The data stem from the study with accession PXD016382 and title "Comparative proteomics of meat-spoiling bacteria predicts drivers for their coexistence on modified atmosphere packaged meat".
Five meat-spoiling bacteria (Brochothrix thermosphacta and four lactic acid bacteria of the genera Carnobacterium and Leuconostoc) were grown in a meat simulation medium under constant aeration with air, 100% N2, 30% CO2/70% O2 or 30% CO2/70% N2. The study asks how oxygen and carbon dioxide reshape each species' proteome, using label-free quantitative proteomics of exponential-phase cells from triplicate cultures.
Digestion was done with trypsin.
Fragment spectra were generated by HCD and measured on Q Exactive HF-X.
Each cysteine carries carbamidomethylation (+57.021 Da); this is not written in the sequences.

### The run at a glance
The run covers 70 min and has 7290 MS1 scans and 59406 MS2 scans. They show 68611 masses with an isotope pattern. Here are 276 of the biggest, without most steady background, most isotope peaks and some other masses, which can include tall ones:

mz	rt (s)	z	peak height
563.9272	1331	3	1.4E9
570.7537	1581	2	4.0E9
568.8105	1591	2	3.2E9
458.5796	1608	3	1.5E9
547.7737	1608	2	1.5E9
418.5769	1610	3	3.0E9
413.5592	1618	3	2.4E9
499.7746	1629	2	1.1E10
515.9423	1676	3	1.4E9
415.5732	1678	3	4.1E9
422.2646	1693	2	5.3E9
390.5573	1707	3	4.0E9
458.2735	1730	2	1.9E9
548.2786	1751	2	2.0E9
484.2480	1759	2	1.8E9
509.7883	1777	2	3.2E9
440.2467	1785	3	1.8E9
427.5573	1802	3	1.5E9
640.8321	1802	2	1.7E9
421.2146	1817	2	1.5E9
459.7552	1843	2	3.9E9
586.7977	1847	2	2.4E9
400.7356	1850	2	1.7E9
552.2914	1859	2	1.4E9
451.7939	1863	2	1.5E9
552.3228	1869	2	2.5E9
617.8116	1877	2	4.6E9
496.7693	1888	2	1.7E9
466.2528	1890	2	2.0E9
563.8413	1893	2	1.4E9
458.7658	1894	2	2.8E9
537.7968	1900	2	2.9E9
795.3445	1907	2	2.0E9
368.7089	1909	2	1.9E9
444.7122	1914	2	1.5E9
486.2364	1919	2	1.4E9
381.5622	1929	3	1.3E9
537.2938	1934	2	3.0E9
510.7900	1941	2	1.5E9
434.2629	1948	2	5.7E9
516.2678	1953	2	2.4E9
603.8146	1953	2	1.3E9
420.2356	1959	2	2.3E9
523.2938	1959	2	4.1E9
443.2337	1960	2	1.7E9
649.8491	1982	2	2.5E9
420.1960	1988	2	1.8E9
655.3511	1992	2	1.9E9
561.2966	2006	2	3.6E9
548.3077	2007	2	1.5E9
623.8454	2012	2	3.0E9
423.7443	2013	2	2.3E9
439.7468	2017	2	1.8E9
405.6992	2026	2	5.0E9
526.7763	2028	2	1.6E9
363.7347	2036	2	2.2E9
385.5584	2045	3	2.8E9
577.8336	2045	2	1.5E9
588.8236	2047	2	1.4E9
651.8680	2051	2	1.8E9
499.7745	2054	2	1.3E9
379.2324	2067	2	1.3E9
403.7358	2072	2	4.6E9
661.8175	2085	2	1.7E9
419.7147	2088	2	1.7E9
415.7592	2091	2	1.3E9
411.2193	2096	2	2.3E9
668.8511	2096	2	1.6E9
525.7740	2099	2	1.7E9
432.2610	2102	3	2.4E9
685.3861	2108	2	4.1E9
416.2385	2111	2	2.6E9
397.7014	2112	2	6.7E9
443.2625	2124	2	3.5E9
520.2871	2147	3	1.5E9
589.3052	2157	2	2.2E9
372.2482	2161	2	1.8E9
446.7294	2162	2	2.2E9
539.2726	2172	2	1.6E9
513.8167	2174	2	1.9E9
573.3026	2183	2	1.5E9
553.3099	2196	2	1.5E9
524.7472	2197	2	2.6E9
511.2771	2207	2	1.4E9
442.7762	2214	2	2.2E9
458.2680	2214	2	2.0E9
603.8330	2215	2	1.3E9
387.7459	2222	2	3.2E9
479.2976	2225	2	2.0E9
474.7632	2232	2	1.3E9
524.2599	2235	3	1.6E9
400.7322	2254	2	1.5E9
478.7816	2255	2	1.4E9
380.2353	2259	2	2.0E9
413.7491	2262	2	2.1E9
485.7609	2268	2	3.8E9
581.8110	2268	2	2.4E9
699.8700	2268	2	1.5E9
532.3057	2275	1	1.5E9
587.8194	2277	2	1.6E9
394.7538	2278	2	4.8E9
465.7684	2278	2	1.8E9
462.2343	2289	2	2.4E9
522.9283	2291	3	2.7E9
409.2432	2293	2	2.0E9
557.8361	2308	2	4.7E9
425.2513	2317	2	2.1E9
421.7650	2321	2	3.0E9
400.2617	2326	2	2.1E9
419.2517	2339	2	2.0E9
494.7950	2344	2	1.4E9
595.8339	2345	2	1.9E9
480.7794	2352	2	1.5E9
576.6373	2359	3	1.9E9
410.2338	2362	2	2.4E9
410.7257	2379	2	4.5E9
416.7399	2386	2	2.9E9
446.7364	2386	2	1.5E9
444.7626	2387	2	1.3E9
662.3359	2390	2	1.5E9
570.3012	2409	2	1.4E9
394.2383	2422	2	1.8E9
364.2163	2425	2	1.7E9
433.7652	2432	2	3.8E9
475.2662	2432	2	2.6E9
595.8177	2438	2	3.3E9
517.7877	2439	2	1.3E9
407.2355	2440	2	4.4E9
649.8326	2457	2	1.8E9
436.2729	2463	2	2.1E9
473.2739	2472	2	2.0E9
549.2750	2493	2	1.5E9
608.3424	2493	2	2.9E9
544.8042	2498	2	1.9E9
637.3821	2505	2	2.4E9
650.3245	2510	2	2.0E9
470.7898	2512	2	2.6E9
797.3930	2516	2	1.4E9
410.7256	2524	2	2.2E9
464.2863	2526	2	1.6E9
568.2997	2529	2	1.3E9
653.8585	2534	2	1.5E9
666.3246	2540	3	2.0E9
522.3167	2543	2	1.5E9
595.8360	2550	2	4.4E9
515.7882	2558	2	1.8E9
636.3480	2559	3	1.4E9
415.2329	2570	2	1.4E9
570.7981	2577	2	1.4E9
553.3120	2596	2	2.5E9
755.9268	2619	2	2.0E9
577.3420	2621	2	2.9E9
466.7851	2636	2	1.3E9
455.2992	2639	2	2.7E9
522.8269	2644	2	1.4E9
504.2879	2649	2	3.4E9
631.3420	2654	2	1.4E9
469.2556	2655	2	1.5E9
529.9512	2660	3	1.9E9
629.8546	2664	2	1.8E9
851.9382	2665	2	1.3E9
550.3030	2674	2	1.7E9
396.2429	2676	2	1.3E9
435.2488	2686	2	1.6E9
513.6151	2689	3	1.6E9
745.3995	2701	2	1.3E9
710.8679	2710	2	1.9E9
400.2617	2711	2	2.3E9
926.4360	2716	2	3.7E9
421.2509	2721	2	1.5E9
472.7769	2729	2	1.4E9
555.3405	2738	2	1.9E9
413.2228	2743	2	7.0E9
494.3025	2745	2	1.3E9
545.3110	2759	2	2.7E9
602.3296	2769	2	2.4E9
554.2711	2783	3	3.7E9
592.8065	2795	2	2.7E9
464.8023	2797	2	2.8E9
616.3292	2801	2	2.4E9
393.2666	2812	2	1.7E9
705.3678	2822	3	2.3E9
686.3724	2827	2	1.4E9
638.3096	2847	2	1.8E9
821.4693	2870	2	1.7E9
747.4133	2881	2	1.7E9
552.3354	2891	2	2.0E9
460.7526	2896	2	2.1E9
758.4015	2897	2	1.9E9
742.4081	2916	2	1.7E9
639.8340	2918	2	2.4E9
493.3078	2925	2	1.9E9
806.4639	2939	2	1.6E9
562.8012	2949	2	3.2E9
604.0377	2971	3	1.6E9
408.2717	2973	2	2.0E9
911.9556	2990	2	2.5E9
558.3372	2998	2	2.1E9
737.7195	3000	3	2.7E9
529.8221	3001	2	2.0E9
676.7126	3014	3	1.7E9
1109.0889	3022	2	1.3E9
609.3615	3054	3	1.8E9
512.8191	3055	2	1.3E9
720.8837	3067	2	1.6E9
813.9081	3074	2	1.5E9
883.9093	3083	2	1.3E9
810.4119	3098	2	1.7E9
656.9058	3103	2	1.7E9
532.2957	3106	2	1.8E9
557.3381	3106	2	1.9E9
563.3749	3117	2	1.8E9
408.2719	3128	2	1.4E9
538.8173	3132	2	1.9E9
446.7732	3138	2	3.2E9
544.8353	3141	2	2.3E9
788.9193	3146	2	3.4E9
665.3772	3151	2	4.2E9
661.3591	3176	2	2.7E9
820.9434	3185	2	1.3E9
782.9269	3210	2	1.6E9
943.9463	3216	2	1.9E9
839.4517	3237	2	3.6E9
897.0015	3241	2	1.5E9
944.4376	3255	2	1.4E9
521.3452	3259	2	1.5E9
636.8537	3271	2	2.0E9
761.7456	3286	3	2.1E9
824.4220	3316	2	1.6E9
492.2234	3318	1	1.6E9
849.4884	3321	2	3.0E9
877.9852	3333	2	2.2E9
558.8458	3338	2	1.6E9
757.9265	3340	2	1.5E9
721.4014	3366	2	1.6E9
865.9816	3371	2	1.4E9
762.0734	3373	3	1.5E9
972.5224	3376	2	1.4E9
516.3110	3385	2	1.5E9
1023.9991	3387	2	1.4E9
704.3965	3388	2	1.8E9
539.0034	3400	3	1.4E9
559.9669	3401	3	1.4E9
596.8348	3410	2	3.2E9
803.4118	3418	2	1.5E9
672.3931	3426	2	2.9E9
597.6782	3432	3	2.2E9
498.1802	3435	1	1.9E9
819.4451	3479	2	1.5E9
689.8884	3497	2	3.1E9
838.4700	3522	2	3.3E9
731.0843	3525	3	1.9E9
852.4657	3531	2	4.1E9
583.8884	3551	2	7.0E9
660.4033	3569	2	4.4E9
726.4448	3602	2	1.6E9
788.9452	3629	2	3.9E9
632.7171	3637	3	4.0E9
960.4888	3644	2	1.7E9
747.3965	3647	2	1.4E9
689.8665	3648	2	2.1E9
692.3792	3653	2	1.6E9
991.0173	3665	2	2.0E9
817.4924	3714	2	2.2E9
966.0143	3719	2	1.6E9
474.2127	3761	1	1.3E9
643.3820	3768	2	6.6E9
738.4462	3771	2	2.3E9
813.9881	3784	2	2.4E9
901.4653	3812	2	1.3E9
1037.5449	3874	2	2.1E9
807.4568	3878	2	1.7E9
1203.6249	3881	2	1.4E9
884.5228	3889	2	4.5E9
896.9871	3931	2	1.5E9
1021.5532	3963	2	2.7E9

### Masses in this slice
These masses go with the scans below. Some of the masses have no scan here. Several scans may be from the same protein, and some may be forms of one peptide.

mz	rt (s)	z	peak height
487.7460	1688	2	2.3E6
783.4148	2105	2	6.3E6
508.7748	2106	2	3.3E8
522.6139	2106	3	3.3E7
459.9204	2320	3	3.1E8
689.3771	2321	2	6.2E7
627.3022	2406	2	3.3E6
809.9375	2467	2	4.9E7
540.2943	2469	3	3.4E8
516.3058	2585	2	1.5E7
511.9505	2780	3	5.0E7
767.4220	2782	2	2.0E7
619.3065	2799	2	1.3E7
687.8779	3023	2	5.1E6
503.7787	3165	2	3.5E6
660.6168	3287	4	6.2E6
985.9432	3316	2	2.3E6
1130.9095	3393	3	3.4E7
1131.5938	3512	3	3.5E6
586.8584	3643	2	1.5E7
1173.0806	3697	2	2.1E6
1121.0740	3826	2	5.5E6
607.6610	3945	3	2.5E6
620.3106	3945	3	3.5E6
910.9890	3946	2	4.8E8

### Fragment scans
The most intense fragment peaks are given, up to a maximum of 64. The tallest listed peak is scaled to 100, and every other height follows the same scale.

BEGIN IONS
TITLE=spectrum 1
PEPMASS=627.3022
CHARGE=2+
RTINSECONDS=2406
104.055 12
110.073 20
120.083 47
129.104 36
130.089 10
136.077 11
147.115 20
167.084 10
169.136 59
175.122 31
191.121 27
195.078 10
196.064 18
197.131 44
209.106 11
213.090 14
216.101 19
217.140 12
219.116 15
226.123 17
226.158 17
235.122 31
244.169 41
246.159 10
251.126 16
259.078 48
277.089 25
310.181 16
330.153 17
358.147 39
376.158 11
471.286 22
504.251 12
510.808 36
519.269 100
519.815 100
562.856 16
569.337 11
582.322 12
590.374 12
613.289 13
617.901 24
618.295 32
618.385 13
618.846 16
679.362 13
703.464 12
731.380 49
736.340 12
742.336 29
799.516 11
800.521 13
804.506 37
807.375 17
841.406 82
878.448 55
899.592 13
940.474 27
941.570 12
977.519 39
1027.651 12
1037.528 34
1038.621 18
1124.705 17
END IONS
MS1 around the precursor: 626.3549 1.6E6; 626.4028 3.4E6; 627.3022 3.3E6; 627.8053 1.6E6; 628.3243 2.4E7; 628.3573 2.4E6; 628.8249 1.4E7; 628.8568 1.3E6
Best hit: EM[+15.9949]VFLNEEAR
Confidence in the match: 99%
Source protein: GNAT family N-acetyltransferase (CNY62_07445, A0A1D2L1U7)
Labelled peaks:
  104.055 Imm-M
  120.083 Imm-F
  175.122 y1
  213.090 b2-CH4SO
  246.159 y2
  259.078 b2-H2O
  277.089 b2
  358.147 b3-H2O
  376.158 b3
  504.251 y4
  618.295 y5
  731.380 y6
  878.448 y7
  977.519 y8

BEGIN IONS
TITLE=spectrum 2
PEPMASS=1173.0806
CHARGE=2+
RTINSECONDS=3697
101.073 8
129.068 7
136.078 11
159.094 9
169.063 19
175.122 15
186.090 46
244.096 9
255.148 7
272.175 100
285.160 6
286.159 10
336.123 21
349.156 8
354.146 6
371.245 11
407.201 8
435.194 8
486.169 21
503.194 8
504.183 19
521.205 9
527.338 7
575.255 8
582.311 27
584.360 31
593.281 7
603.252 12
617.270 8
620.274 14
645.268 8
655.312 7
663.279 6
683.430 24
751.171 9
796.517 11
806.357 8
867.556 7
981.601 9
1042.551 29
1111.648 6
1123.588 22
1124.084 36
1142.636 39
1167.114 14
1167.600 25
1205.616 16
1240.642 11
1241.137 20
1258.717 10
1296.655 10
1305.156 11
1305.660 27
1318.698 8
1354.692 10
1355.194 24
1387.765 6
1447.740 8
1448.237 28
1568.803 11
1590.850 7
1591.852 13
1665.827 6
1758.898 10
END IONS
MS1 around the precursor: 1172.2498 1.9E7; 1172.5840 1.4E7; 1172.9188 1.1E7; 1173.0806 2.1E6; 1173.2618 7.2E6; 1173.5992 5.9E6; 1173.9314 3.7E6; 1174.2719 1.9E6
Best hit: ENQQYISYLYPYSIPFYR with an M+1 precursor
Confidence in the match: 90%
Source protein: GNAT family N-acetyltransferase (CNY62_07445, A0A1D2L1U7)
Labelled peaks:
  101.073 Imm-Q
  136.078 Imm-Y
  175.122 y1
  244.096 b2
  354.146 b3-H2O
  582.311 y4
  645.268 b5-H2O
  663.279 b5
  1042.551 y8
  1205.616 y9
  1318.698 y10
  1568.803 y12

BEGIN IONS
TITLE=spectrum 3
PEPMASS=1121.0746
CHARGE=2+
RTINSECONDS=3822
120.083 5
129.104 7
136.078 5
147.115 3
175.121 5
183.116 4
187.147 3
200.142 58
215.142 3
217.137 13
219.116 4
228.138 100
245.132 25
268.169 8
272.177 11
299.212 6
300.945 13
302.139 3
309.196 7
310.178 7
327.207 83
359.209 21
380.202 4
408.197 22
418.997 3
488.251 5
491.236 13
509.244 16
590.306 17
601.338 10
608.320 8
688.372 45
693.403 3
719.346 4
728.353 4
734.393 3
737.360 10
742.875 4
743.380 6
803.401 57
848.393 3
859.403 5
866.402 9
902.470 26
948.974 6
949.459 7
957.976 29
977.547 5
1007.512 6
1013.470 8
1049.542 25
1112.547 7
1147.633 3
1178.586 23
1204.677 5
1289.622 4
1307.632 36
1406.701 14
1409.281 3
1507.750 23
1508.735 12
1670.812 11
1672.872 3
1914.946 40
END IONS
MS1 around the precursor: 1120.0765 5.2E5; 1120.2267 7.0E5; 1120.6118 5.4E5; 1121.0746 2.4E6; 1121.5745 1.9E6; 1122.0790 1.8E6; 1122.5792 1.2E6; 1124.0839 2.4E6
Best hit: NLVPFYTVEEFVN[+0.9840]SLESPR
Confidence in the match: 99%
Source protein: 6-phosphogluconate dehydrogenase, decarboxylating (gndA, A0A1D2LDY5)
Labelled peaks:
  120.083 Imm-F
  136.078 Imm-Y
  175.121 y1
  200.142 a2
  217.137 int PF-CO
  228.138 b2
  245.132 int PF
  272.177 y2
  299.212 a3
  302.139 int VN[+0.9840]S
  309.196 b3-H2O
  310.178 b3-NH3
  327.207 b3
  359.209 y3
  408.197 int PFY
  488.251 y4
  509.244 int PFYT
  601.338 y5
  608.320 int PFYTV
  688.372 y6
  734.393 b6
  737.360 int PFYTVE
  803.401 y7
  902.470 y8
  948.974 y16-H2O++
  949.459 y16-NH3++
  957.976 y16++
  1007.512 y17++
  1049.542 y9
  1178.586 y10
  1289.622 y11-H2O
  1307.632 y11
  1406.701 y12
  1507.750 y13
  1670.812 y14
  1914.946 y16

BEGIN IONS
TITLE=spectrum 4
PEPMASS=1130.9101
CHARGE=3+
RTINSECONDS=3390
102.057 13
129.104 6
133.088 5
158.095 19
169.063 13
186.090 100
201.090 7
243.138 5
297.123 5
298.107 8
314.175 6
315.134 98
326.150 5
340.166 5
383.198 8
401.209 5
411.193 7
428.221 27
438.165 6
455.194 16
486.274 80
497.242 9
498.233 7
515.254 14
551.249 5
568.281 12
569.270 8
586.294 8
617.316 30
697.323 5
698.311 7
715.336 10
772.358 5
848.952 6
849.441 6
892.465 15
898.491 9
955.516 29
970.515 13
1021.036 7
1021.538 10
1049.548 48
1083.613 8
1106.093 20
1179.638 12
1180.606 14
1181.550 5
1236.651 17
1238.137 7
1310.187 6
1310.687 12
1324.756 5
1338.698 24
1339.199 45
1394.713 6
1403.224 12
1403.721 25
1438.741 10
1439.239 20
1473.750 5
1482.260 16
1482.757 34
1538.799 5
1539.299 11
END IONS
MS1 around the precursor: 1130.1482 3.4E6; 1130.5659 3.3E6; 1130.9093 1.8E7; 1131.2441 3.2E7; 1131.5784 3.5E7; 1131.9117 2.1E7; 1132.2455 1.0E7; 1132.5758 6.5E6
Best hit: NAELSAEGFNFIGTGVSGGEEGALKGPAIMPGGQK
Confidence in the match: 99%
Source protein: 6-phosphogluconate dehydrogenase, decarboxylating (gndA, A0A1D2LDY5)
Labelled peaks:
  102.057 Imm-E
  129.104 y1-H2O
  158.095 a2
  169.063 b2-NH3
  186.090 b2
  201.090 int AE
  243.138 int EL
  297.123 b3-H2O
  298.107 b3-NH3
  314.175 int AEL
  315.134 b3
  340.166 int PGGQ
  401.209 int AELS
  411.193 b4-NH3
  428.221 b4
  486.274 y5
  497.242 b5-H2O
  515.254 b5
  568.281 b6-H2O
  569.270 b6-NH3
  586.294 b6
  617.316 y6
  697.323 b7-H2O
  698.311 b7-NH3
  715.336 b7
  772.358 b8
  848.952 y18++
  892.465 y19++
  898.491 y9
  955.516 y10
  970.515 y21++
  1021.036 y22++
  1021.538 y22++ isotope
  1049.548 y23++
  1083.613 y11
  1106.093 y24++
  1179.638 y25++
  1236.651 y26++
  1310.187 y27++
  1310.687 y27++ isotope
  1324.756 y14
  1338.698 y28++
  1339.199 y28++ isotope
  1394.713 y29-NH3++
  1403.224 y29++
  1403.721 y29++ isotope
  1438.741 y30++
  1439.239 y30++ isotope
  1473.750 y31-NH3++
  1482.260 y31++
  1482.757 y31++ isotope
  1538.799 y32++
  1539.299 y32++ isotope

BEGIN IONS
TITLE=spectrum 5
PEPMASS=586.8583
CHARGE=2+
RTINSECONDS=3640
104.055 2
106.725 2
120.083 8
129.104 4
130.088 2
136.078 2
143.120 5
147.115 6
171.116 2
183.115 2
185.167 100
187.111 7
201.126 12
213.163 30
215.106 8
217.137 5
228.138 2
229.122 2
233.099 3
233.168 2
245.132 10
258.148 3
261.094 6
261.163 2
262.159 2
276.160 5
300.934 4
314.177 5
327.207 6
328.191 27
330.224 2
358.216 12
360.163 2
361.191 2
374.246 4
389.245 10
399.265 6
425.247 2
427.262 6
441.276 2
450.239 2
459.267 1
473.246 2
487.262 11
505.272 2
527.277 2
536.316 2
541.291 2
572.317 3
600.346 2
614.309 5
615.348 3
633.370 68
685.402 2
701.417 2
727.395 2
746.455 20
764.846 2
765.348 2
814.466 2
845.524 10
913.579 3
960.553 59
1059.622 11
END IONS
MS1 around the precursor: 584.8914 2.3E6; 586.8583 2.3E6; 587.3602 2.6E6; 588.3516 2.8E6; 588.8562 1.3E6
Best hit: IVDVLPFLEK
Confidence in the match: 99%
Source protein: GNAT family N-acetyltransferase (CNY62_07445, A0A1D2L1U7)
Labelled peaks:
  120.083 Imm-F
  129.104 y1-H2O
  130.088 y1-NH3
  147.115 y1
  185.167 a2
  187.111 int VD-CO
  213.163 b2
  215.106 int VD
  217.137 int PF-CO
  233.168 int FL-CO
  245.132 int PF
  258.148 y2-H2O
  261.163 int FL
  276.160 y2
  314.177 int VDV
  328.191 b3
  358.216 int LPF
  389.245 y3
  399.265 a4
  425.247 int DVLP
  427.262 b4
  487.262 int PFLE
  536.316 y4
  633.370 y5
  746.455 y6
  845.524 y7
  960.553 y8
  1059.622 y9

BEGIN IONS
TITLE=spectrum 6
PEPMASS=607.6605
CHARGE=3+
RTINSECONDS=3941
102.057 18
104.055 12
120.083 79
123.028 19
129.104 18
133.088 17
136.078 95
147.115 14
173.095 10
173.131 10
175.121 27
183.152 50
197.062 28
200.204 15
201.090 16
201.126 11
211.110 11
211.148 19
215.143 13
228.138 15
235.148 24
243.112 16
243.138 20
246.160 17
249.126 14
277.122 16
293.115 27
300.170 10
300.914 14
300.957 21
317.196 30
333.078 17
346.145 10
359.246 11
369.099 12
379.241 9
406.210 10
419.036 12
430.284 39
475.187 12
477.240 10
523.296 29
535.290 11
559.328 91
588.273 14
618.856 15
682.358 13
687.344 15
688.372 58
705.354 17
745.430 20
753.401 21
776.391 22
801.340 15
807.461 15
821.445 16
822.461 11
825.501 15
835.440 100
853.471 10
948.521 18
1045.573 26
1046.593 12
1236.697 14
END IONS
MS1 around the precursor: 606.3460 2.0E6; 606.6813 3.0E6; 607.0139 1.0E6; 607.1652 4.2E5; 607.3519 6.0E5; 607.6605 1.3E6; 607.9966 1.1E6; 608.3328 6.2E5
Best hit: EAYELVAPIFEEIAAR
Confidence in the match: 99%
Source protein: 6-phosphogluconate dehydrogenase, decarboxylating (gndA, A0A1D2LDY5)
Labelled peaks:
  102.057 a1
  120.083 Imm-F
  136.078 Imm-Y
  173.095 a2
  175.121 y1
  183.152 int PI-CO
  201.090 b2
  211.148 int PI
  215.143 int EL-CO
  243.138 int EL
  246.160 y2
  249.126 int FE-CO
  277.122 int FE
  293.115 int YE
  300.170 y3-NH3
  317.196 y3
  346.145 b3-H2O
  430.284 y4
  475.187 b4-H2O
  477.240 int AYEL
  523.296 y9++
  559.328 y5
  588.273 b5-H2O
  687.344 b6-H2O
  688.372 y6
  705.354 b6
  776.391 b7
  835.440 y7
  948.521 y8
  1045.573 y9

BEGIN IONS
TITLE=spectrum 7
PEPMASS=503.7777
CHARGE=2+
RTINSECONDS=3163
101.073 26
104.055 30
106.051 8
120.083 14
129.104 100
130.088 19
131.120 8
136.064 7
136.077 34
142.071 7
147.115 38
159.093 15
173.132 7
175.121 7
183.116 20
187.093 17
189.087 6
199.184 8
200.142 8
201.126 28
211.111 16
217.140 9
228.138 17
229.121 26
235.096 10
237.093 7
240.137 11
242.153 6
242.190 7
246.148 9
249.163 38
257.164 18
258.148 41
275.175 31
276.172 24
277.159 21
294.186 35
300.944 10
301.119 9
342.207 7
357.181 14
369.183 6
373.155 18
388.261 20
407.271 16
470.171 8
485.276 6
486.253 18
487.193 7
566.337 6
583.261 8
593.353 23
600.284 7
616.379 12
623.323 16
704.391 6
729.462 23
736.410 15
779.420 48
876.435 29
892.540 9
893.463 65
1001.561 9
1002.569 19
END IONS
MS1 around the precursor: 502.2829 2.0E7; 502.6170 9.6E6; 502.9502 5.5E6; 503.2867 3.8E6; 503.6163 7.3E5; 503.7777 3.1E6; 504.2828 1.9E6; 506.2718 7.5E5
Best hit: INGEWLFK
Confidence in the match: 99%
Source protein: GNAT family N-acetyltransferase (CNY62_07445, A0A1D2L1U7)
Labelled peaks:
  120.083 Imm-F
  129.104 y1-H2O
  130.088 y1-NH3
  147.115 y1
  159.093 Imm-W
  200.142 a2
  211.111 b2-NH3
  228.138 b2
  257.164 a3
  277.159 y2-NH3
  294.186 y2
  301.119 int NGE
  373.155 int GEW
  407.271 y3
  583.261 b5-NH3
  593.353 y4
  600.284 b5
  704.391 y5-H2O
  779.420 y6
  876.435 y7-NH3
  893.463 y7

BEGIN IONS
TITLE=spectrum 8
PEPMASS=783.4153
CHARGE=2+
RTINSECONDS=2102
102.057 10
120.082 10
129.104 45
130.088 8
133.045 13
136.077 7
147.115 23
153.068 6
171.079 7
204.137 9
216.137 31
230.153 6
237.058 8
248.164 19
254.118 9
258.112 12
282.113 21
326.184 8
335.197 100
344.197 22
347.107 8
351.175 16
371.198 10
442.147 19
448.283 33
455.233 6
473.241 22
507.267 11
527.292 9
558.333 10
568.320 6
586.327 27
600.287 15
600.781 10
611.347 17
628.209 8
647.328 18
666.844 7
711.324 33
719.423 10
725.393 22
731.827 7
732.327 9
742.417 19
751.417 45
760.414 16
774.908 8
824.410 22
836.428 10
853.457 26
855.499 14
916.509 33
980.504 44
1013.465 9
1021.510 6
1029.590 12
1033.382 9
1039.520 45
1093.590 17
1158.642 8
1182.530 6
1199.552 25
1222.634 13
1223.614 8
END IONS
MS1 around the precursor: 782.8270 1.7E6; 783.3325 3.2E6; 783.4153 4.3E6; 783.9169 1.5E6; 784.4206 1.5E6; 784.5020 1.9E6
Best hit: SKQEIGVIGM[+15.9949]GVM[+15.9949]GK
Confidence in the match: 99%
Source protein: 6-phosphogluconate dehydrogenase, decarboxylating (gndA, A0A1D2LDY5)
Labelled peaks:
  102.057 Imm-E
  129.104 y1-H2O
  130.088 y1-NH3
  147.115 y1
  204.137 y2
  216.137 b2
  326.184 b3-H2O
  344.197 b3
  351.175 y3
  371.198 int QEI
  455.233 b4-H2O
  473.241 b4
  507.267 y5
  558.333 a5
  568.320 b5-H2O
  586.327 b5
  647.328 y7-CH4SO
  666.844 y13-H2O++
  711.324 y7
  725.393 b7-NH3
  742.417 b7
  751.417 parent-CH4SO++
  760.414 y8-CH4SO
  774.908 parent-NH3++
  824.410 y8
  855.499 b8
  916.509 y10-CH4SO
  980.504 y10
  1029.590 y11-CH4SO
  1093.590 y11
  1158.642 y12-CH4SO
  1222.634 y12

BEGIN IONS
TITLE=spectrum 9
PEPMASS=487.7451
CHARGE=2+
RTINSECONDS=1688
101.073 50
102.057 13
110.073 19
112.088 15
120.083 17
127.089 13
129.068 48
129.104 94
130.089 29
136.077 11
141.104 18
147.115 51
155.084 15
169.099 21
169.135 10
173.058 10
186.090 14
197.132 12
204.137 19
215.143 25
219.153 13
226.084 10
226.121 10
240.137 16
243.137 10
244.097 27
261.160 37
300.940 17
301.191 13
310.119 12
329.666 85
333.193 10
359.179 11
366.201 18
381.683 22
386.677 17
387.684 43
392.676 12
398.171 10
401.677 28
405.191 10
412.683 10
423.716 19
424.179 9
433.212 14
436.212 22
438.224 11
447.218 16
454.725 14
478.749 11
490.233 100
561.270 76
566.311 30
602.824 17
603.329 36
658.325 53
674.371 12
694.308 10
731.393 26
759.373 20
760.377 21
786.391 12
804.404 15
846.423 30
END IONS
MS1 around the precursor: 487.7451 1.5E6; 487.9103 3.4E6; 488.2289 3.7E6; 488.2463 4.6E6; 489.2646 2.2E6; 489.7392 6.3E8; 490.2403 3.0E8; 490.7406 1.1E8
Best hit: GADGAGHYVK
Confidence in the match: 99%
Source protein: 6-phosphogluconate dehydrogenase, decarboxylating (gndA, A0A1D2LDY5)
Labelled peaks:
  101.073 a2
  110.073 Imm-H
  129.068 b2
  129.104 y1-H2O
  130.089 y1-NH3
  136.077 Imm-Y
  147.115 y1
  186.090 int GAG
  226.084 b3-H2O
  244.097 b3
  366.201 y7++
  423.716 y8++
  603.329 y5
  674.371 y6
  731.393 y7
  846.423 y8

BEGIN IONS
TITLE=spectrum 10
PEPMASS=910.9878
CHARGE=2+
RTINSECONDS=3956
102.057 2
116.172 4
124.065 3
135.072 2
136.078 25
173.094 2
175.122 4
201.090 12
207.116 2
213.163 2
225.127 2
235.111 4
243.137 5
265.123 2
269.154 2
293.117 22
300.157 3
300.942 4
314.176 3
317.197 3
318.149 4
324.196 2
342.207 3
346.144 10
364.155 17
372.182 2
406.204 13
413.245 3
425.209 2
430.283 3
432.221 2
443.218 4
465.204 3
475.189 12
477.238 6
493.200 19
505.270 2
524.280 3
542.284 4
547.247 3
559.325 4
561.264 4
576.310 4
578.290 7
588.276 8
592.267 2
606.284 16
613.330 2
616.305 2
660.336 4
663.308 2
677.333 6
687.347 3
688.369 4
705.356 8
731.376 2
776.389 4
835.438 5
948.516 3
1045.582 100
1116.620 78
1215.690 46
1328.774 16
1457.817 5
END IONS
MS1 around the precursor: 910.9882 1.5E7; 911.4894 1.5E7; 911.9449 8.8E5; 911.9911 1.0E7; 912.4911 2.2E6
The same neutral mass as scan 6, at another charge and at about the same time. The peaks in common include scan 6's b7, y1, y3, y4, y5, y6, y7 and y9.
Best hit: EAYELVAPIFEEIAAR
Confidence in the match: 99%
Source protein: 6-phosphogluconate dehydrogenase, decarboxylating (gndA, A0A1D2LDY5)
Labelled peaks:
  102.057 a1
  136.078 Imm-Y
  173.094 a2
  175.122 y1
  201.090 b2
  207.116 int AY-CO
  213.163 int LV
  225.127 int EL-H2O
  235.111 int AY
  243.137 int EL
  265.123 int YE-CO
  293.117 int YE
  314.176 int EIA
  317.197 y3
  324.196 int ELV-H2O
  342.207 int ELV
  346.144 b3-H2O
  364.155 b3
  372.182 int EEI
  406.204 int YEL
  413.245 int ELVA
  430.283 y4
  443.218 int EEIA
  465.204 a4
  475.189 b4-H2O
  477.238 int AYEL
  493.200 b4
  505.270 int YELV
  559.325 y5
  578.290 a5
  588.276 b5-H2O
  606.284 b5
  616.305 int PIFEE
  687.347 b6-H2O
  688.369 y6
  705.356 b6
  776.389 b7
  835.438 y7
  1045.582 y9
  1116.620 y10
  1215.690 y11
  1328.774 y12
  1457.817 y13

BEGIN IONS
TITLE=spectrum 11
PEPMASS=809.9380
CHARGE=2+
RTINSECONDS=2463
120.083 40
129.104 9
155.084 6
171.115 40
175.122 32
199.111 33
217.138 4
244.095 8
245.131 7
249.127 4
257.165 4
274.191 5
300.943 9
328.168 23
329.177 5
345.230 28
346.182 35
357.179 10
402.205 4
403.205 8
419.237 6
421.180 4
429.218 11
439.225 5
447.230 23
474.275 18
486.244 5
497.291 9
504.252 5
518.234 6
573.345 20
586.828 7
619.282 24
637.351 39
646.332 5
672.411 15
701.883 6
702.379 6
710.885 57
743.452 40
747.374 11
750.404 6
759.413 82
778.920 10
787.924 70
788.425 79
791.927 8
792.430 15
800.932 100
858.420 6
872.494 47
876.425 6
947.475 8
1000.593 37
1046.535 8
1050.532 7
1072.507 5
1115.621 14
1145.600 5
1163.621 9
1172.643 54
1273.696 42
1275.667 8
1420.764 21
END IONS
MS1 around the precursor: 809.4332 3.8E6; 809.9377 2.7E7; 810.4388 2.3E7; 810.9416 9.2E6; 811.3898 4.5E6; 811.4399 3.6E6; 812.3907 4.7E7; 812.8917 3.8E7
Best hit: TPFTGDKEAVVEAVR
Confidence in the match: 99%
Source protein: 6-phosphogluconate dehydrogenase, decarboxylating (gndA, A0A1D2LDY5)
Labelled peaks:
  120.083 Imm-F
  171.115 a2
  175.122 y1
  199.111 b2
  217.138 int PF-CO
  245.131 int PF
  249.127 int FT
  257.165 y2-NH3
  274.191 y2
  328.168 b3-H2O
  345.230 y3
  346.182 b3
  402.205 int TGDK
  403.205 int PFTG
  419.237 a4
  421.180 int FTGD
  429.218 b4-H2O
  447.230 b4
  474.275 y4
  486.244 b5-H2O
  504.252 b5
  518.234 int PFTGD
  573.345 y5
  586.828 y11++
  619.282 b6
  637.351 y12++
  646.332 int PFTGDK
  672.411 y6
  701.883 y13-H2O++
  702.379 y13-NH3++
  710.885 y13++
  743.452 y7
  747.374 b7
  750.404 y14-H2O++
  759.413 y14++
  800.932 parent-H2O++
  858.420 b8-H2O
  872.494 y8
  876.425 b8
  1000.593 y9
  1046.535 b10
  1115.621 y10
  1145.600 b11
  1172.643 y11
  1273.696 y12
  1420.764 y13

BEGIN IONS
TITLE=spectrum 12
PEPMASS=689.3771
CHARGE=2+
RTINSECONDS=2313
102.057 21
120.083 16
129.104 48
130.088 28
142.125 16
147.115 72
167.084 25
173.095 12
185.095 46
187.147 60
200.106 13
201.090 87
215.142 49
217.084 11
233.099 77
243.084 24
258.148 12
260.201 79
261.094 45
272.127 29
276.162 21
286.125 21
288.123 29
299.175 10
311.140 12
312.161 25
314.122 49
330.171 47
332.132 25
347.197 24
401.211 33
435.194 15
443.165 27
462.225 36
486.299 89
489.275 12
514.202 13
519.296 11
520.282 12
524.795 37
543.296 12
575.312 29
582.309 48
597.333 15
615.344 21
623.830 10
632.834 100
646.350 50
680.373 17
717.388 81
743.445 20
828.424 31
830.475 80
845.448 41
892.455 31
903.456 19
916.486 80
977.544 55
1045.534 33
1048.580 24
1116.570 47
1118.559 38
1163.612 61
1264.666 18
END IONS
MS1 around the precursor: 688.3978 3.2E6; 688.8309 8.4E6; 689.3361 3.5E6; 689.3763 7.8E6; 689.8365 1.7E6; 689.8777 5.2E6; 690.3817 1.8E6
Best hit: ITDAFSKEPELK
Confidence in the match: 99%
Source protein: 6-phosphogluconate dehydrogenase, decarboxylating (gndA, A0A1D2LDY5)
Labelled peaks:
  102.057 Imm-E
  120.083 Imm-F
  129.104 y1-H2O
  130.088 y1-NH3
  147.115 y1
  187.147 a2
  215.142 b2
  217.084 int TD
  258.148 int KE
  260.201 y2
  288.123 int TDA
  312.161 b3-H2O
  330.171 b3
  401.211 b4
  435.194 int TDAF
  486.299 y4
  489.275 y8++
  524.795 y9++
  582.309 y10++
  597.333 y5-H2O
  615.344 y5
  623.830 y11-H2O++
  632.834 y11++
  680.373 parent-H2O++
  743.445 y6
  830.475 y7
  892.455 b8
  977.544 y8
  1048.580 y9
  1118.559 b10
  1163.612 y10
  1264.666 y11
Likely interfering peptide: EMAEAQAALDAEK (2+), giving b2 261.094, y2 276.162, b3 332.132, y3 347.197, y4 462.225, y5 575.312, y6 646.350, y7 717.388, y8 845.448, y9 916.486, y10 1045.534, y11 1116.570

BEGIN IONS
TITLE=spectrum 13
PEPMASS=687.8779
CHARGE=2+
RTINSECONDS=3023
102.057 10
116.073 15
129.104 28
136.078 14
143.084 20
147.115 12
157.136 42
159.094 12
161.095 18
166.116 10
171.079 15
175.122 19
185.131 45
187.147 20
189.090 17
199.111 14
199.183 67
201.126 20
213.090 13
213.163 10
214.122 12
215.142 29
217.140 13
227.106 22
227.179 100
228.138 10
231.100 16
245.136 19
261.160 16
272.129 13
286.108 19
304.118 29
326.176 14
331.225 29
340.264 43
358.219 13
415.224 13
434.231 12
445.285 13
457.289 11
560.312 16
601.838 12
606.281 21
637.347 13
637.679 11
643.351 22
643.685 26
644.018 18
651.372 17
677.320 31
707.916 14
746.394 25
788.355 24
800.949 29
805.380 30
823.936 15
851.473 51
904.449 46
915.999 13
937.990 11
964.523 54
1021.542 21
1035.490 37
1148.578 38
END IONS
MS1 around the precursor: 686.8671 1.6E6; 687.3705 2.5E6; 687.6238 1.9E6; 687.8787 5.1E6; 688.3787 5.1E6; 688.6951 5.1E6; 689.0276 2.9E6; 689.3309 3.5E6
Best hit: ILLMVQAGDATDK
Confidence in the match: 99%
Source protein: 6-phosphogluconate dehydrogenase, decarboxylating (gndA, A0A1D2LDY5)
Labelled peaks:
  129.104 y1-H2O
  147.115 y1
  199.183 a2
  227.179 b2
  340.264 b3
  358.219 int LLM
  434.231 y4
  457.289 int LLMV
  606.281 y6
  677.320 y7
  788.355 y8-NH3
  805.380 y8
  904.449 y9
  1035.490 y10
  1148.578 y11

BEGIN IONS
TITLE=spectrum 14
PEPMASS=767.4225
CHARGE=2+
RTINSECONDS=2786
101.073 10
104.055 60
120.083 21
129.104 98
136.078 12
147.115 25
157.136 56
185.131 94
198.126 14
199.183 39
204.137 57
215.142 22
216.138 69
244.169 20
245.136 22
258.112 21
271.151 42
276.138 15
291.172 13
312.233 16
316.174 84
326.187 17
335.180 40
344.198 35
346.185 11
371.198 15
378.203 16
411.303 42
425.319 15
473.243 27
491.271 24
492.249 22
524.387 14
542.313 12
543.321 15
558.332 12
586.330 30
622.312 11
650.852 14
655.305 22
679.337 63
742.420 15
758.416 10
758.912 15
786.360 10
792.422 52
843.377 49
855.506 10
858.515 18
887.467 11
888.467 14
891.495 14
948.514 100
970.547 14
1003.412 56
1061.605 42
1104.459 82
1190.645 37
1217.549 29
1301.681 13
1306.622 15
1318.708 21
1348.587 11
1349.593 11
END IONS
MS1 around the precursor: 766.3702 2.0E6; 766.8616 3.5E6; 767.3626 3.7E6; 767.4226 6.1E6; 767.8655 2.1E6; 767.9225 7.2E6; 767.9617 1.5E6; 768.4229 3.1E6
Relative to scan 8, the neutral mass is about 31.99 Da lighter. Recurring here: scan 8's b2, b3, b4, b5, b7, b8, y1 and y2. Shifted by that mass: scan 8's y7 to 679.337, y8 to 792.422, y10 to 948.514, y11 to 1061.605, y12 to 1190.645.
Best hit: SKQEIGVIGMGVMGK
Confidence in the match: 99%
Source protein: 6-phosphogluconate dehydrogenase, decarboxylating (gndA, A0A1D2LDY5)
Labelled peaks:
  101.073 Imm-Q
  104.055 Imm-M
  129.104 y1-H2O
  147.115 y1
  198.126 b2-H2O
  204.137 y2
  216.138 b2
  258.112 int QE
  326.187 b3-H2O
  335.180 y3
  344.198 b3
  371.198 int QEI
  473.243 b4
  491.271 y5
  558.332 a5
  586.330 b5
  622.312 y6
  650.852 y13-H2O++
  679.337 y7
  742.420 b7
  758.416 parent-H2O++
  758.912 parent-NH3++
  792.422 y8
  855.506 b8
  891.495 y9
  948.514 y10
  1061.605 y11
  1190.645 y12
  1301.681 y13-NH3
  1318.708 y13
Likely interfering peptide: ALMLTCGMYNSSGK (2+), giving b2 185.131, y3 291.172, b3 316.174, y4 378.203, y5 492.249, y7 786.360, y8 843.377, y9 1003.412, y10 1104.459, y11 1217.549, y12 1348.587

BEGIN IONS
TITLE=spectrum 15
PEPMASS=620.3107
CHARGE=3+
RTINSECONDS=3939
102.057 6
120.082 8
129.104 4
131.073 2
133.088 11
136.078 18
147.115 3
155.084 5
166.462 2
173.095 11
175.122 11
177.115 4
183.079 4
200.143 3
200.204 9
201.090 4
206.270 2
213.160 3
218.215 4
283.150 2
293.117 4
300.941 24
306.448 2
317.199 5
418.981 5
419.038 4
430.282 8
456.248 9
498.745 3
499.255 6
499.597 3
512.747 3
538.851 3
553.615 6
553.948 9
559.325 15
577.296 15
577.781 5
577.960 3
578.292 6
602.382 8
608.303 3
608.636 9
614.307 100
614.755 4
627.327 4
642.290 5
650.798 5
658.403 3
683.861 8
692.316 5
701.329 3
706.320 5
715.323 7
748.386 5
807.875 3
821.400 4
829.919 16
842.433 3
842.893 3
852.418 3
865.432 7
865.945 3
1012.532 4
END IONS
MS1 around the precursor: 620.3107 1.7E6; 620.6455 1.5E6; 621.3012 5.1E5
Relative to scan 10, the neutral mass is about 37.95 Da heavier. Shared peaks include that scan's b2, y1, y3, y4 and y5.
Best hit: EAYELVAPIFEEIAAR with a calcium ion in place of two protons (+37.947 Da) (unlocalised)
Confidence in the match: 90%
Source protein: 6-phosphogluconate dehydrogenase, decarboxylating (gndA, A0A1D2LDY5)
Labelled peaks:
  102.057 a1
  120.082 Imm-F
  136.078 Imm-Y
  173.095 a2
  175.122 y1
  183.079 b2-H2O
  201.090 b2
  213.160 int LV
  293.117 int YE
  317.199 y3
  430.282 y4
  553.615 y14+++
  553.948 y14+++ isotope
  559.325 y5
  577.296 y15+++
  577.781 y10++
  614.307 parent-H2O+++
  627.327 y11++
  683.861 y12++
  748.386 y13++
  821.400 y14-NH3++
  829.919 y14++
  865.432 y15++

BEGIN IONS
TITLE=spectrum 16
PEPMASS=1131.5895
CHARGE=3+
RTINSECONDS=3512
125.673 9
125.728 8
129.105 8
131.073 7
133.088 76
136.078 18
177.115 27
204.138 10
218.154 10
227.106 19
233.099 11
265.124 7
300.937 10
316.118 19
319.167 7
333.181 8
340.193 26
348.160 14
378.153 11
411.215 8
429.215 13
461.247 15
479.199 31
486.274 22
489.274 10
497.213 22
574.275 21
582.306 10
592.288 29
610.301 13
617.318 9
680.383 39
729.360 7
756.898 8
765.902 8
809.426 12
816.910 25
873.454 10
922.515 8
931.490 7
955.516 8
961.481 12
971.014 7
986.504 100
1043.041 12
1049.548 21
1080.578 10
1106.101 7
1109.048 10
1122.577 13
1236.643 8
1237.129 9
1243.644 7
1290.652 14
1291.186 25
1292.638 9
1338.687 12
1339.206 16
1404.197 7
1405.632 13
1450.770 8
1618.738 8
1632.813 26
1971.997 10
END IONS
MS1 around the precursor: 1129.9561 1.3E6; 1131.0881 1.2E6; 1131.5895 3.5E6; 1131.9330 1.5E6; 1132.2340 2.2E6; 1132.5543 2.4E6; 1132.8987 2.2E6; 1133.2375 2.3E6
Best hit: N[+0.9840]AELSAEGFNFIGTGVSGGEEGALKGPAIMPGGQK with an M+1 precursor
Confidence in the match: 50%
Competing matches: NAELSAEGFNFIGTGVSGGEEGALKGPAIMPGGQK with an M+2 precursor (confidence 5%)
The 1 Da shift has two readings: isotope or deamidation.
Source protein: 6-phosphogluconate dehydrogenase, decarboxylating (gndA, A0A1D2LDY5), if the peptide is right
Labelled peaks (top candidate):
  129.105 y1-H2O
  316.118 b3
  486.274 y5
  617.318 y6
  955.516 y10
  1049.548 y23++
  1106.101 y24++
  1236.643 y26++
  1338.687 y28++

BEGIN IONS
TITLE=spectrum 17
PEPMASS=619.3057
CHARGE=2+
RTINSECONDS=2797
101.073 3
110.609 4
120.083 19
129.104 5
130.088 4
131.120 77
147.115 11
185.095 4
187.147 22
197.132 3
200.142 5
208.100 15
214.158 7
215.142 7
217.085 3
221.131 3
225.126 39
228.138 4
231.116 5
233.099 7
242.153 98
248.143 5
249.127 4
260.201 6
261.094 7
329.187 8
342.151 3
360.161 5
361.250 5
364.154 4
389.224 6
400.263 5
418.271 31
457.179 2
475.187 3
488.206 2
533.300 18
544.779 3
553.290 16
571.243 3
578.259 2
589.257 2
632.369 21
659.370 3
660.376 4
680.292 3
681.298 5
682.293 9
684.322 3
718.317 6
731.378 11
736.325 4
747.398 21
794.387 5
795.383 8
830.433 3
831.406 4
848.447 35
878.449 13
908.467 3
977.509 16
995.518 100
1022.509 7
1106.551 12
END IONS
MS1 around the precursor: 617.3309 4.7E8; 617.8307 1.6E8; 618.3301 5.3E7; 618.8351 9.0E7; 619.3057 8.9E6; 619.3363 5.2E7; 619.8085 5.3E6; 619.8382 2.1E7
Against scan 1, this peptide measures about 15.99 Da lighter. The peaks in common include scan 1's y6, y7 and y8. Shifted by that mass: that scan's b2 to 261.094, b3 to 360.161.
Best hit: EMVFLNEEAR
Confidence in the match: 85%
Source protein: GNAT family N-acetyltransferase (CNY62_07445, A0A1D2L1U7)
Labelled peaks:
  120.083 Imm-F
  233.099 a2
  261.094 b2
  342.151 b3-H2O
  360.161 b3
  731.378 y6
  878.449 y7
  977.509 y8

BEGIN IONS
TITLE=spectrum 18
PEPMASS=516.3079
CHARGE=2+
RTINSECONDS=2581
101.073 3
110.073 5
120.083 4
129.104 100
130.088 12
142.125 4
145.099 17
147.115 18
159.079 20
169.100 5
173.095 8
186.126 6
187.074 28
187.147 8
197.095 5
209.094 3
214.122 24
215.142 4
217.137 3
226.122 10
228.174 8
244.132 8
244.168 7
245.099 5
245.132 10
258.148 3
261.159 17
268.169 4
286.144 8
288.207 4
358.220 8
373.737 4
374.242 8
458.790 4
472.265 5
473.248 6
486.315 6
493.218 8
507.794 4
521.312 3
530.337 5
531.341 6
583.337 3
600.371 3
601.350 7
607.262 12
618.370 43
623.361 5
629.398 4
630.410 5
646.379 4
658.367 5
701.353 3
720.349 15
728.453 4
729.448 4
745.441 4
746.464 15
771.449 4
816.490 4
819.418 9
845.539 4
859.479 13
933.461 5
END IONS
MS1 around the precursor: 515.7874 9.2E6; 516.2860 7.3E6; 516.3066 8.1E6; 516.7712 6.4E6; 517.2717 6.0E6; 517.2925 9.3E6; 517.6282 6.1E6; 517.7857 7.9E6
Best hit: DAVKPFLNK
Confidence in the match: 99%
Source protein: 6-phosphogluconate dehydrogenase, decarboxylating (gndA, A0A1D2LDY5)
Labelled peaks:
  120.083 Imm-F
  129.104 y1-H2O
  130.088 y1-NH3
  147.115 y1
  159.079 a2
  187.074 b2
  244.132 y2-NH3
  258.148 a3
  261.159 y2
  286.144 b3
  358.220 int PFL
  373.737 y6++
  374.242 y3
  458.790 y8++
  472.265 int PFLN
  486.315 int KPFL
  507.794 parent-NH3++
  521.312 y4
  618.370 y5
  658.367 b6
  746.464 y6
  771.449 b7
  845.539 y7

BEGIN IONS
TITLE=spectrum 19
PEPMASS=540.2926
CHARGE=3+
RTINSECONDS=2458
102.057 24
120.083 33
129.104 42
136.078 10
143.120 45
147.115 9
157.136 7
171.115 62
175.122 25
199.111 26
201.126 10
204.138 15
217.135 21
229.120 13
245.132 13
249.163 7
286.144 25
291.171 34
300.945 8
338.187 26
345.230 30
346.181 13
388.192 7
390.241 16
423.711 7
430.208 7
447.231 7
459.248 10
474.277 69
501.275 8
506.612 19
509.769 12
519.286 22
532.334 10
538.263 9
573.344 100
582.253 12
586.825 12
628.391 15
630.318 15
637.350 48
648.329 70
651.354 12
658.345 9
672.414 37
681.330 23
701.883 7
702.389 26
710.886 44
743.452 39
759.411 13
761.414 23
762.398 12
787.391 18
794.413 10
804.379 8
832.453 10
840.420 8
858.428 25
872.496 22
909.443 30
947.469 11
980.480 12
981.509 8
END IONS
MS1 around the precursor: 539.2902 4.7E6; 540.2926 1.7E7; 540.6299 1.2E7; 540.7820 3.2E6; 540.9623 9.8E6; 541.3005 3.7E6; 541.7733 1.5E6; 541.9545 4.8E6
The same neutral mass as scan 11, at another charge and at about the same time. Recurring here: that scan's y5, y6, y7, y8, y11++, y12++, y13++ and y14++.
Best hit: TPFTGDKEAVVEAVR
Confidence in the match: 99%
Source protein: 6-phosphogluconate dehydrogenase, decarboxylating (gndA, A0A1D2LDY5)
Labelled peaks:
  102.057 Imm-E
  120.083 Imm-F
  171.115 a2
  175.122 y1
  199.111 b2
  345.230 y3
  346.181 b3
  447.231 b4
  474.277 y4
  506.612 y14+++
  573.344 y5
  586.825 y11++
  637.350 y12++
  672.414 y6
  701.883 y13-H2O++
  710.886 y13++
  743.452 y7
  759.411 y14++
  872.496 y8
  947.469 b9
Likely interfering peptide: IKADTEEAIEEVSGK (3+), giving y1 147.115, y2 204.138, y3 291.171, y4 390.241, y5 519.286, y6 648.329, y7 761.414, b7 787.391, y8 832.453, b8 858.428

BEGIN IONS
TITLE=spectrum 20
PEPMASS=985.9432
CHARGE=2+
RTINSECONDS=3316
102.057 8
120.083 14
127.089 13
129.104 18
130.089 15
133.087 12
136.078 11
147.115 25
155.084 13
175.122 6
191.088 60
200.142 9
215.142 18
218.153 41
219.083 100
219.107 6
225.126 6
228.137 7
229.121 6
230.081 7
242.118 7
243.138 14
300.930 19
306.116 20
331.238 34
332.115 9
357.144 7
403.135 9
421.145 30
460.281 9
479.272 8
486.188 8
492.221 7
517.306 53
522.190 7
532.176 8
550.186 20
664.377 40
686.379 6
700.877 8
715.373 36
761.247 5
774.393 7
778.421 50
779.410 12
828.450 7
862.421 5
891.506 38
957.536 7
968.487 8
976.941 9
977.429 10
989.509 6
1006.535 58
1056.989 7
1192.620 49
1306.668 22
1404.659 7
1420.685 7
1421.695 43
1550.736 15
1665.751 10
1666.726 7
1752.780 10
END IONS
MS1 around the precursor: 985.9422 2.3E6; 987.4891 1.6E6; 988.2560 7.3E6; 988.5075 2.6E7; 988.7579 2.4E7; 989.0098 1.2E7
Best hit: M[+15.9949]ASDEN[+0.9840]NWDLNFGEIAK
Confidence in the match: 90%
Competing matches: M[+15.9949]ASDENN[+0.9840]WDLNFGEIAK (confidence 5%)
The site of the modification is ambiguous.
Source protein: 6-phosphogluconate dehydrogenase, decarboxylating (gndA, A0A1D2LDY5)
Labelled peaks (top candidate):
  102.057 Imm-E
  120.083 Imm-F
  129.104 y1-H2O
  130.089 y1-NH3
  147.115 y1
  155.084 b2-CH4SO
  191.088 a2
  200.142 y2-H2O
  215.142 int EI-CO
  218.153 y2
  219.083 b2
  225.126 int EI-H2O
  228.137 int LN
  229.121 int DL
  230.081 int N[+0.9840]N
  242.118 b3-CH4SO
  243.138 int EI
  306.116 b3
  331.238 y3
  332.115 int SDE
  357.144 b4-CH4SO
  403.135 b4-H2O
  421.145 b4
  460.281 y4
  486.188 b5-CH4SO
  517.306 y5
  522.190 a5
  532.176 b5-H2O
  550.186 b5
  664.377 y6
  761.247 b7-H2O
  778.421 y7
  891.506 y8
  976.941 parent-H2O++
  977.429 parent-NH3++
  989.509 y9-NH3
  1006.535 y9
  1192.620 y10
  1306.668 y11
  1404.659 y12-NH3
  1421.695 y12
  1550.736 y13
  1665.751 y14
  1752.780 y15

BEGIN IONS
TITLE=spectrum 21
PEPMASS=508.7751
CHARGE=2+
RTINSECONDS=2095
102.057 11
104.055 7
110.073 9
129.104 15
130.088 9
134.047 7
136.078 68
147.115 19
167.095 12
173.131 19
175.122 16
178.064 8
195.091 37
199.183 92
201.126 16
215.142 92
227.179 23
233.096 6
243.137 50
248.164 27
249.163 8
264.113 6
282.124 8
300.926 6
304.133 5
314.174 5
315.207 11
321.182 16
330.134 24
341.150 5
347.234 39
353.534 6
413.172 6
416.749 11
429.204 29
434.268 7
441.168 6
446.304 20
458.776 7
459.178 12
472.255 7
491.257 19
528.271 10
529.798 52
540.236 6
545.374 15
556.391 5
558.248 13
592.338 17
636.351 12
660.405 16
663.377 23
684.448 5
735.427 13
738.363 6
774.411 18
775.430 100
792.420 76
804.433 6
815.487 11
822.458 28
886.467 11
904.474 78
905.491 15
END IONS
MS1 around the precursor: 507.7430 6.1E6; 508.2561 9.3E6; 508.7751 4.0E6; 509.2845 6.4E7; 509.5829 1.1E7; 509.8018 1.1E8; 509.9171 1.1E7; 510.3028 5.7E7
Best hit: GHSVSIFNR
Confidence in the match: 90%
Source protein: 6-phosphogluconate dehydrogenase, decarboxylating (gndA, A0A1D2LDY5)
Labelled peaks:
  110.073 Imm-H
  167.095 a2
  175.122 y1
  195.091 b2
  264.113 b3-H2O
  282.124 b3
  636.351 y5
  735.427 y6
  822.458 y7
Likely interfering peptide: IEDDVVVTK (2+), giving y1 147.115, b2 243.137, y2 248.164, y3 347.234, y4 446.304, y5 545.374, y6 660.405, y7 775.430, y8 904.474

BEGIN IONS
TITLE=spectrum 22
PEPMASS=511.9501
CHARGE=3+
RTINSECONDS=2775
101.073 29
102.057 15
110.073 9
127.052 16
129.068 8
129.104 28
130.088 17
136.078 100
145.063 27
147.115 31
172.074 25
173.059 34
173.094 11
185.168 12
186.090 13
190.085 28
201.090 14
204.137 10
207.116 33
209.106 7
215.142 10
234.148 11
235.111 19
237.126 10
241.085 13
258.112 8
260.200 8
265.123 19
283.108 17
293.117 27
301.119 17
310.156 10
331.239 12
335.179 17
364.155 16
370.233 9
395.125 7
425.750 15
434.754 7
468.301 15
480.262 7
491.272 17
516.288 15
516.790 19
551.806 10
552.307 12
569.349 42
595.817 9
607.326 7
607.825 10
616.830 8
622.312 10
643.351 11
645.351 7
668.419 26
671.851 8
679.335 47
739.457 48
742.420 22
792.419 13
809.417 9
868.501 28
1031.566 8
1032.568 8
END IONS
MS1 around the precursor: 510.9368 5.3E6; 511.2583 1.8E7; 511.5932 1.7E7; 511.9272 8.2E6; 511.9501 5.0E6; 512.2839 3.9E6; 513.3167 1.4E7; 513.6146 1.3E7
Same neutral mass as scan 14, at another charge and at about the same time. Recurring here: that scan's b7, y1, y2, y3, y5, y6, y7 and y8.
Best hit: SKQEIGVIGMGVMGK
Confidence in the match: 99%
Source protein: 6-phosphogluconate dehydrogenase, decarboxylating (gndA, A0A1D2LDY5)
Labelled peaks:
  101.073 Imm-Q
  102.057 Imm-E
  129.104 y1-H2O
  130.088 y1-NH3
  147.115 y1
  204.137 y2
  237.126 b4++
  335.179 y3
  491.272 y5
  622.312 y6
  643.351 b6
  679.335 y7
  742.420 b7
  792.419 y8
Likely interfering peptide: DGQEAYEAVTHALK (3+), giving b2 173.059, y2 260.200, b3 301.119, y3 331.239, y4 468.301, y5 569.349, y6 668.419, y7 739.457, y8 868.501, y9 1031.566

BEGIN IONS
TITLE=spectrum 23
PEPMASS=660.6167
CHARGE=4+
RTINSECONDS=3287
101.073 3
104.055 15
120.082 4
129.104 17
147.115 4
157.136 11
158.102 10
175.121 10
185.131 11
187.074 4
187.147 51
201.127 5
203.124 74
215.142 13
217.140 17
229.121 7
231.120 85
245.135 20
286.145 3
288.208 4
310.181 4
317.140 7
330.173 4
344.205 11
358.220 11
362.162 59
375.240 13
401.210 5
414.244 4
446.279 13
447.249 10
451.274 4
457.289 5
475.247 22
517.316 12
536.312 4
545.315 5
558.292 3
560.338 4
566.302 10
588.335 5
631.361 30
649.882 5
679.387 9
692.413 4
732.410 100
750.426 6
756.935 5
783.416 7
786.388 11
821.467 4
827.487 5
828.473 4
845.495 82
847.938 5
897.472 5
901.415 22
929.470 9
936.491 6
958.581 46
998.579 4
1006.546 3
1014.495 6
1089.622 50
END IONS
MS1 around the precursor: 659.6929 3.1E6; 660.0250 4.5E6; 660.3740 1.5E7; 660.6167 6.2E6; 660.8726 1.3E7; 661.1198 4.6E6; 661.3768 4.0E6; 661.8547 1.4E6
Best hit: TIDAVKPFLNKGDILIDGGNTFYK
Confidence in the match: 90%
Source protein: 6-phosphogluconate dehydrogenase, decarboxylating (gndA, A0A1D2LDY5)
Labelled peaks:
  120.082 Imm-F
  129.104 y1-H2O
  147.115 y1
  187.147 a2
  215.142 b2
  310.181 y2
  330.173 b3
  401.210 b4
  558.292 y4
  756.935 b14++
  786.388 y7
  901.415 y8
  1006.546 y18++
  1014.495 y9
Likely interfering peptide: MVMLLTNAASIR (2+), giving y1 175.121, b2 231.120, y2 288.208, b3 362.162, y3 375.240, y4 446.279, b4 475.247, y5 517.316, b5 588.335, y6 631.361, y7 732.410, y8 845.495, y9 958.581, y10 1089.622

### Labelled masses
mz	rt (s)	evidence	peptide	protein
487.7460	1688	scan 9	GADGAGHYVK	gndA
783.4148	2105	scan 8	SKQEIGVIGM[+15.9949]GVM[+15.9949]GK	gndA
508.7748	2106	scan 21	GHSVSIFNR	gndA
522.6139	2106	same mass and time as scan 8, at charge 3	SKQEIGVIGM[+15.9949]GVM[+15.9949]GK	gndA
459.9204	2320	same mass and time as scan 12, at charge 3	ITDAFSKEPELK	gndA
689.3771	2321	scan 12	ITDAFSKEPELK	gndA
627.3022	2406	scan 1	EM[+15.9949]VFLNEEAR	GNAT family N-acetyltransferase (A0A1D2L1U7)
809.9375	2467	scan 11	TPFTGDKEAVVEAVR	gndA
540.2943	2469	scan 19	TPFTGDKEAVVEAVR	gndA
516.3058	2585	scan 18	DAVKPFLNK	gndA
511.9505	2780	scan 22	SKQEIGVIGMGVMGK	gndA
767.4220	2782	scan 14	SKQEIGVIGMGVMGK	gndA
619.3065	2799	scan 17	EMVFLNEEAR	GNAT family N-acetyltransferase (A0A1D2L1U7)
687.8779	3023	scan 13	ILLMVQAGDATDK	gndA
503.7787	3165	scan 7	INGEWLFK	GNAT family N-acetyltransferase (A0A1D2L1U7)
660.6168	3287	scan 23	TIDAVKPFLNKGDILIDGGNTFYK	gndA
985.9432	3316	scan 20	M[+15.9949]ASDEN[+0.9840]NWDLNFGEIAK (site uncertain)	gndA
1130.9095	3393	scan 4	NAELSAEGFNFIGTGVSGGEEGALKGPAIMPGGQK	gndA
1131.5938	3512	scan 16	N[+0.9840]AELSAEGFNFIGTGVSGGEEGALKGPAIMPGGQK with an M+1 precursor (uncertain)	gndA, if the peptide is right
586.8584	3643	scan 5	IVDVLPFLEK	GNAT family N-acetyltransferase (A0A1D2L1U7)
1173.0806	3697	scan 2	ENQQYISYLYPYSIPFYR with an M+1 precursor	GNAT family N-acetyltransferase (A0A1D2L1U7)
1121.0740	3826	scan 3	NLVPFYTVEEFVN[+0.9840]SLESPR	gndA
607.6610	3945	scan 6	EAYELVAPIFEEIAAR	gndA
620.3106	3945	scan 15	EAYELVAPIFEEIAAR + a calcium ion in place of two protons (+37.947 Da) (site open)	gndA
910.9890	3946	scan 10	EAYELVAPIFEEIAAR	gndA

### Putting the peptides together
- Scans 1, 2, 5, 7 and 17: 4 peptides of GNAT family N-acetyltransferase (CNY62_07445, A0A1D2L1U7). These scans cover residues 121-138, 240-249, 297-306 and 315-322 of its 406 residues.
- Scans 3, 4, 6, 8, 9, 10, 11, 12, 13, 14, 15, 18, 19, 20, 21, 22 and 23: 12 peptides of 6-phosphogluconate dehydrogenase, decarboxylating (gndA, A0A1D2LDY5). These scans cover residues 2-16, 26-34, 50-68, 70-106, 112-162, 174-183, 310-324, 344-360 and 376-387 of its 471 residues. Scan 16 may belong here too.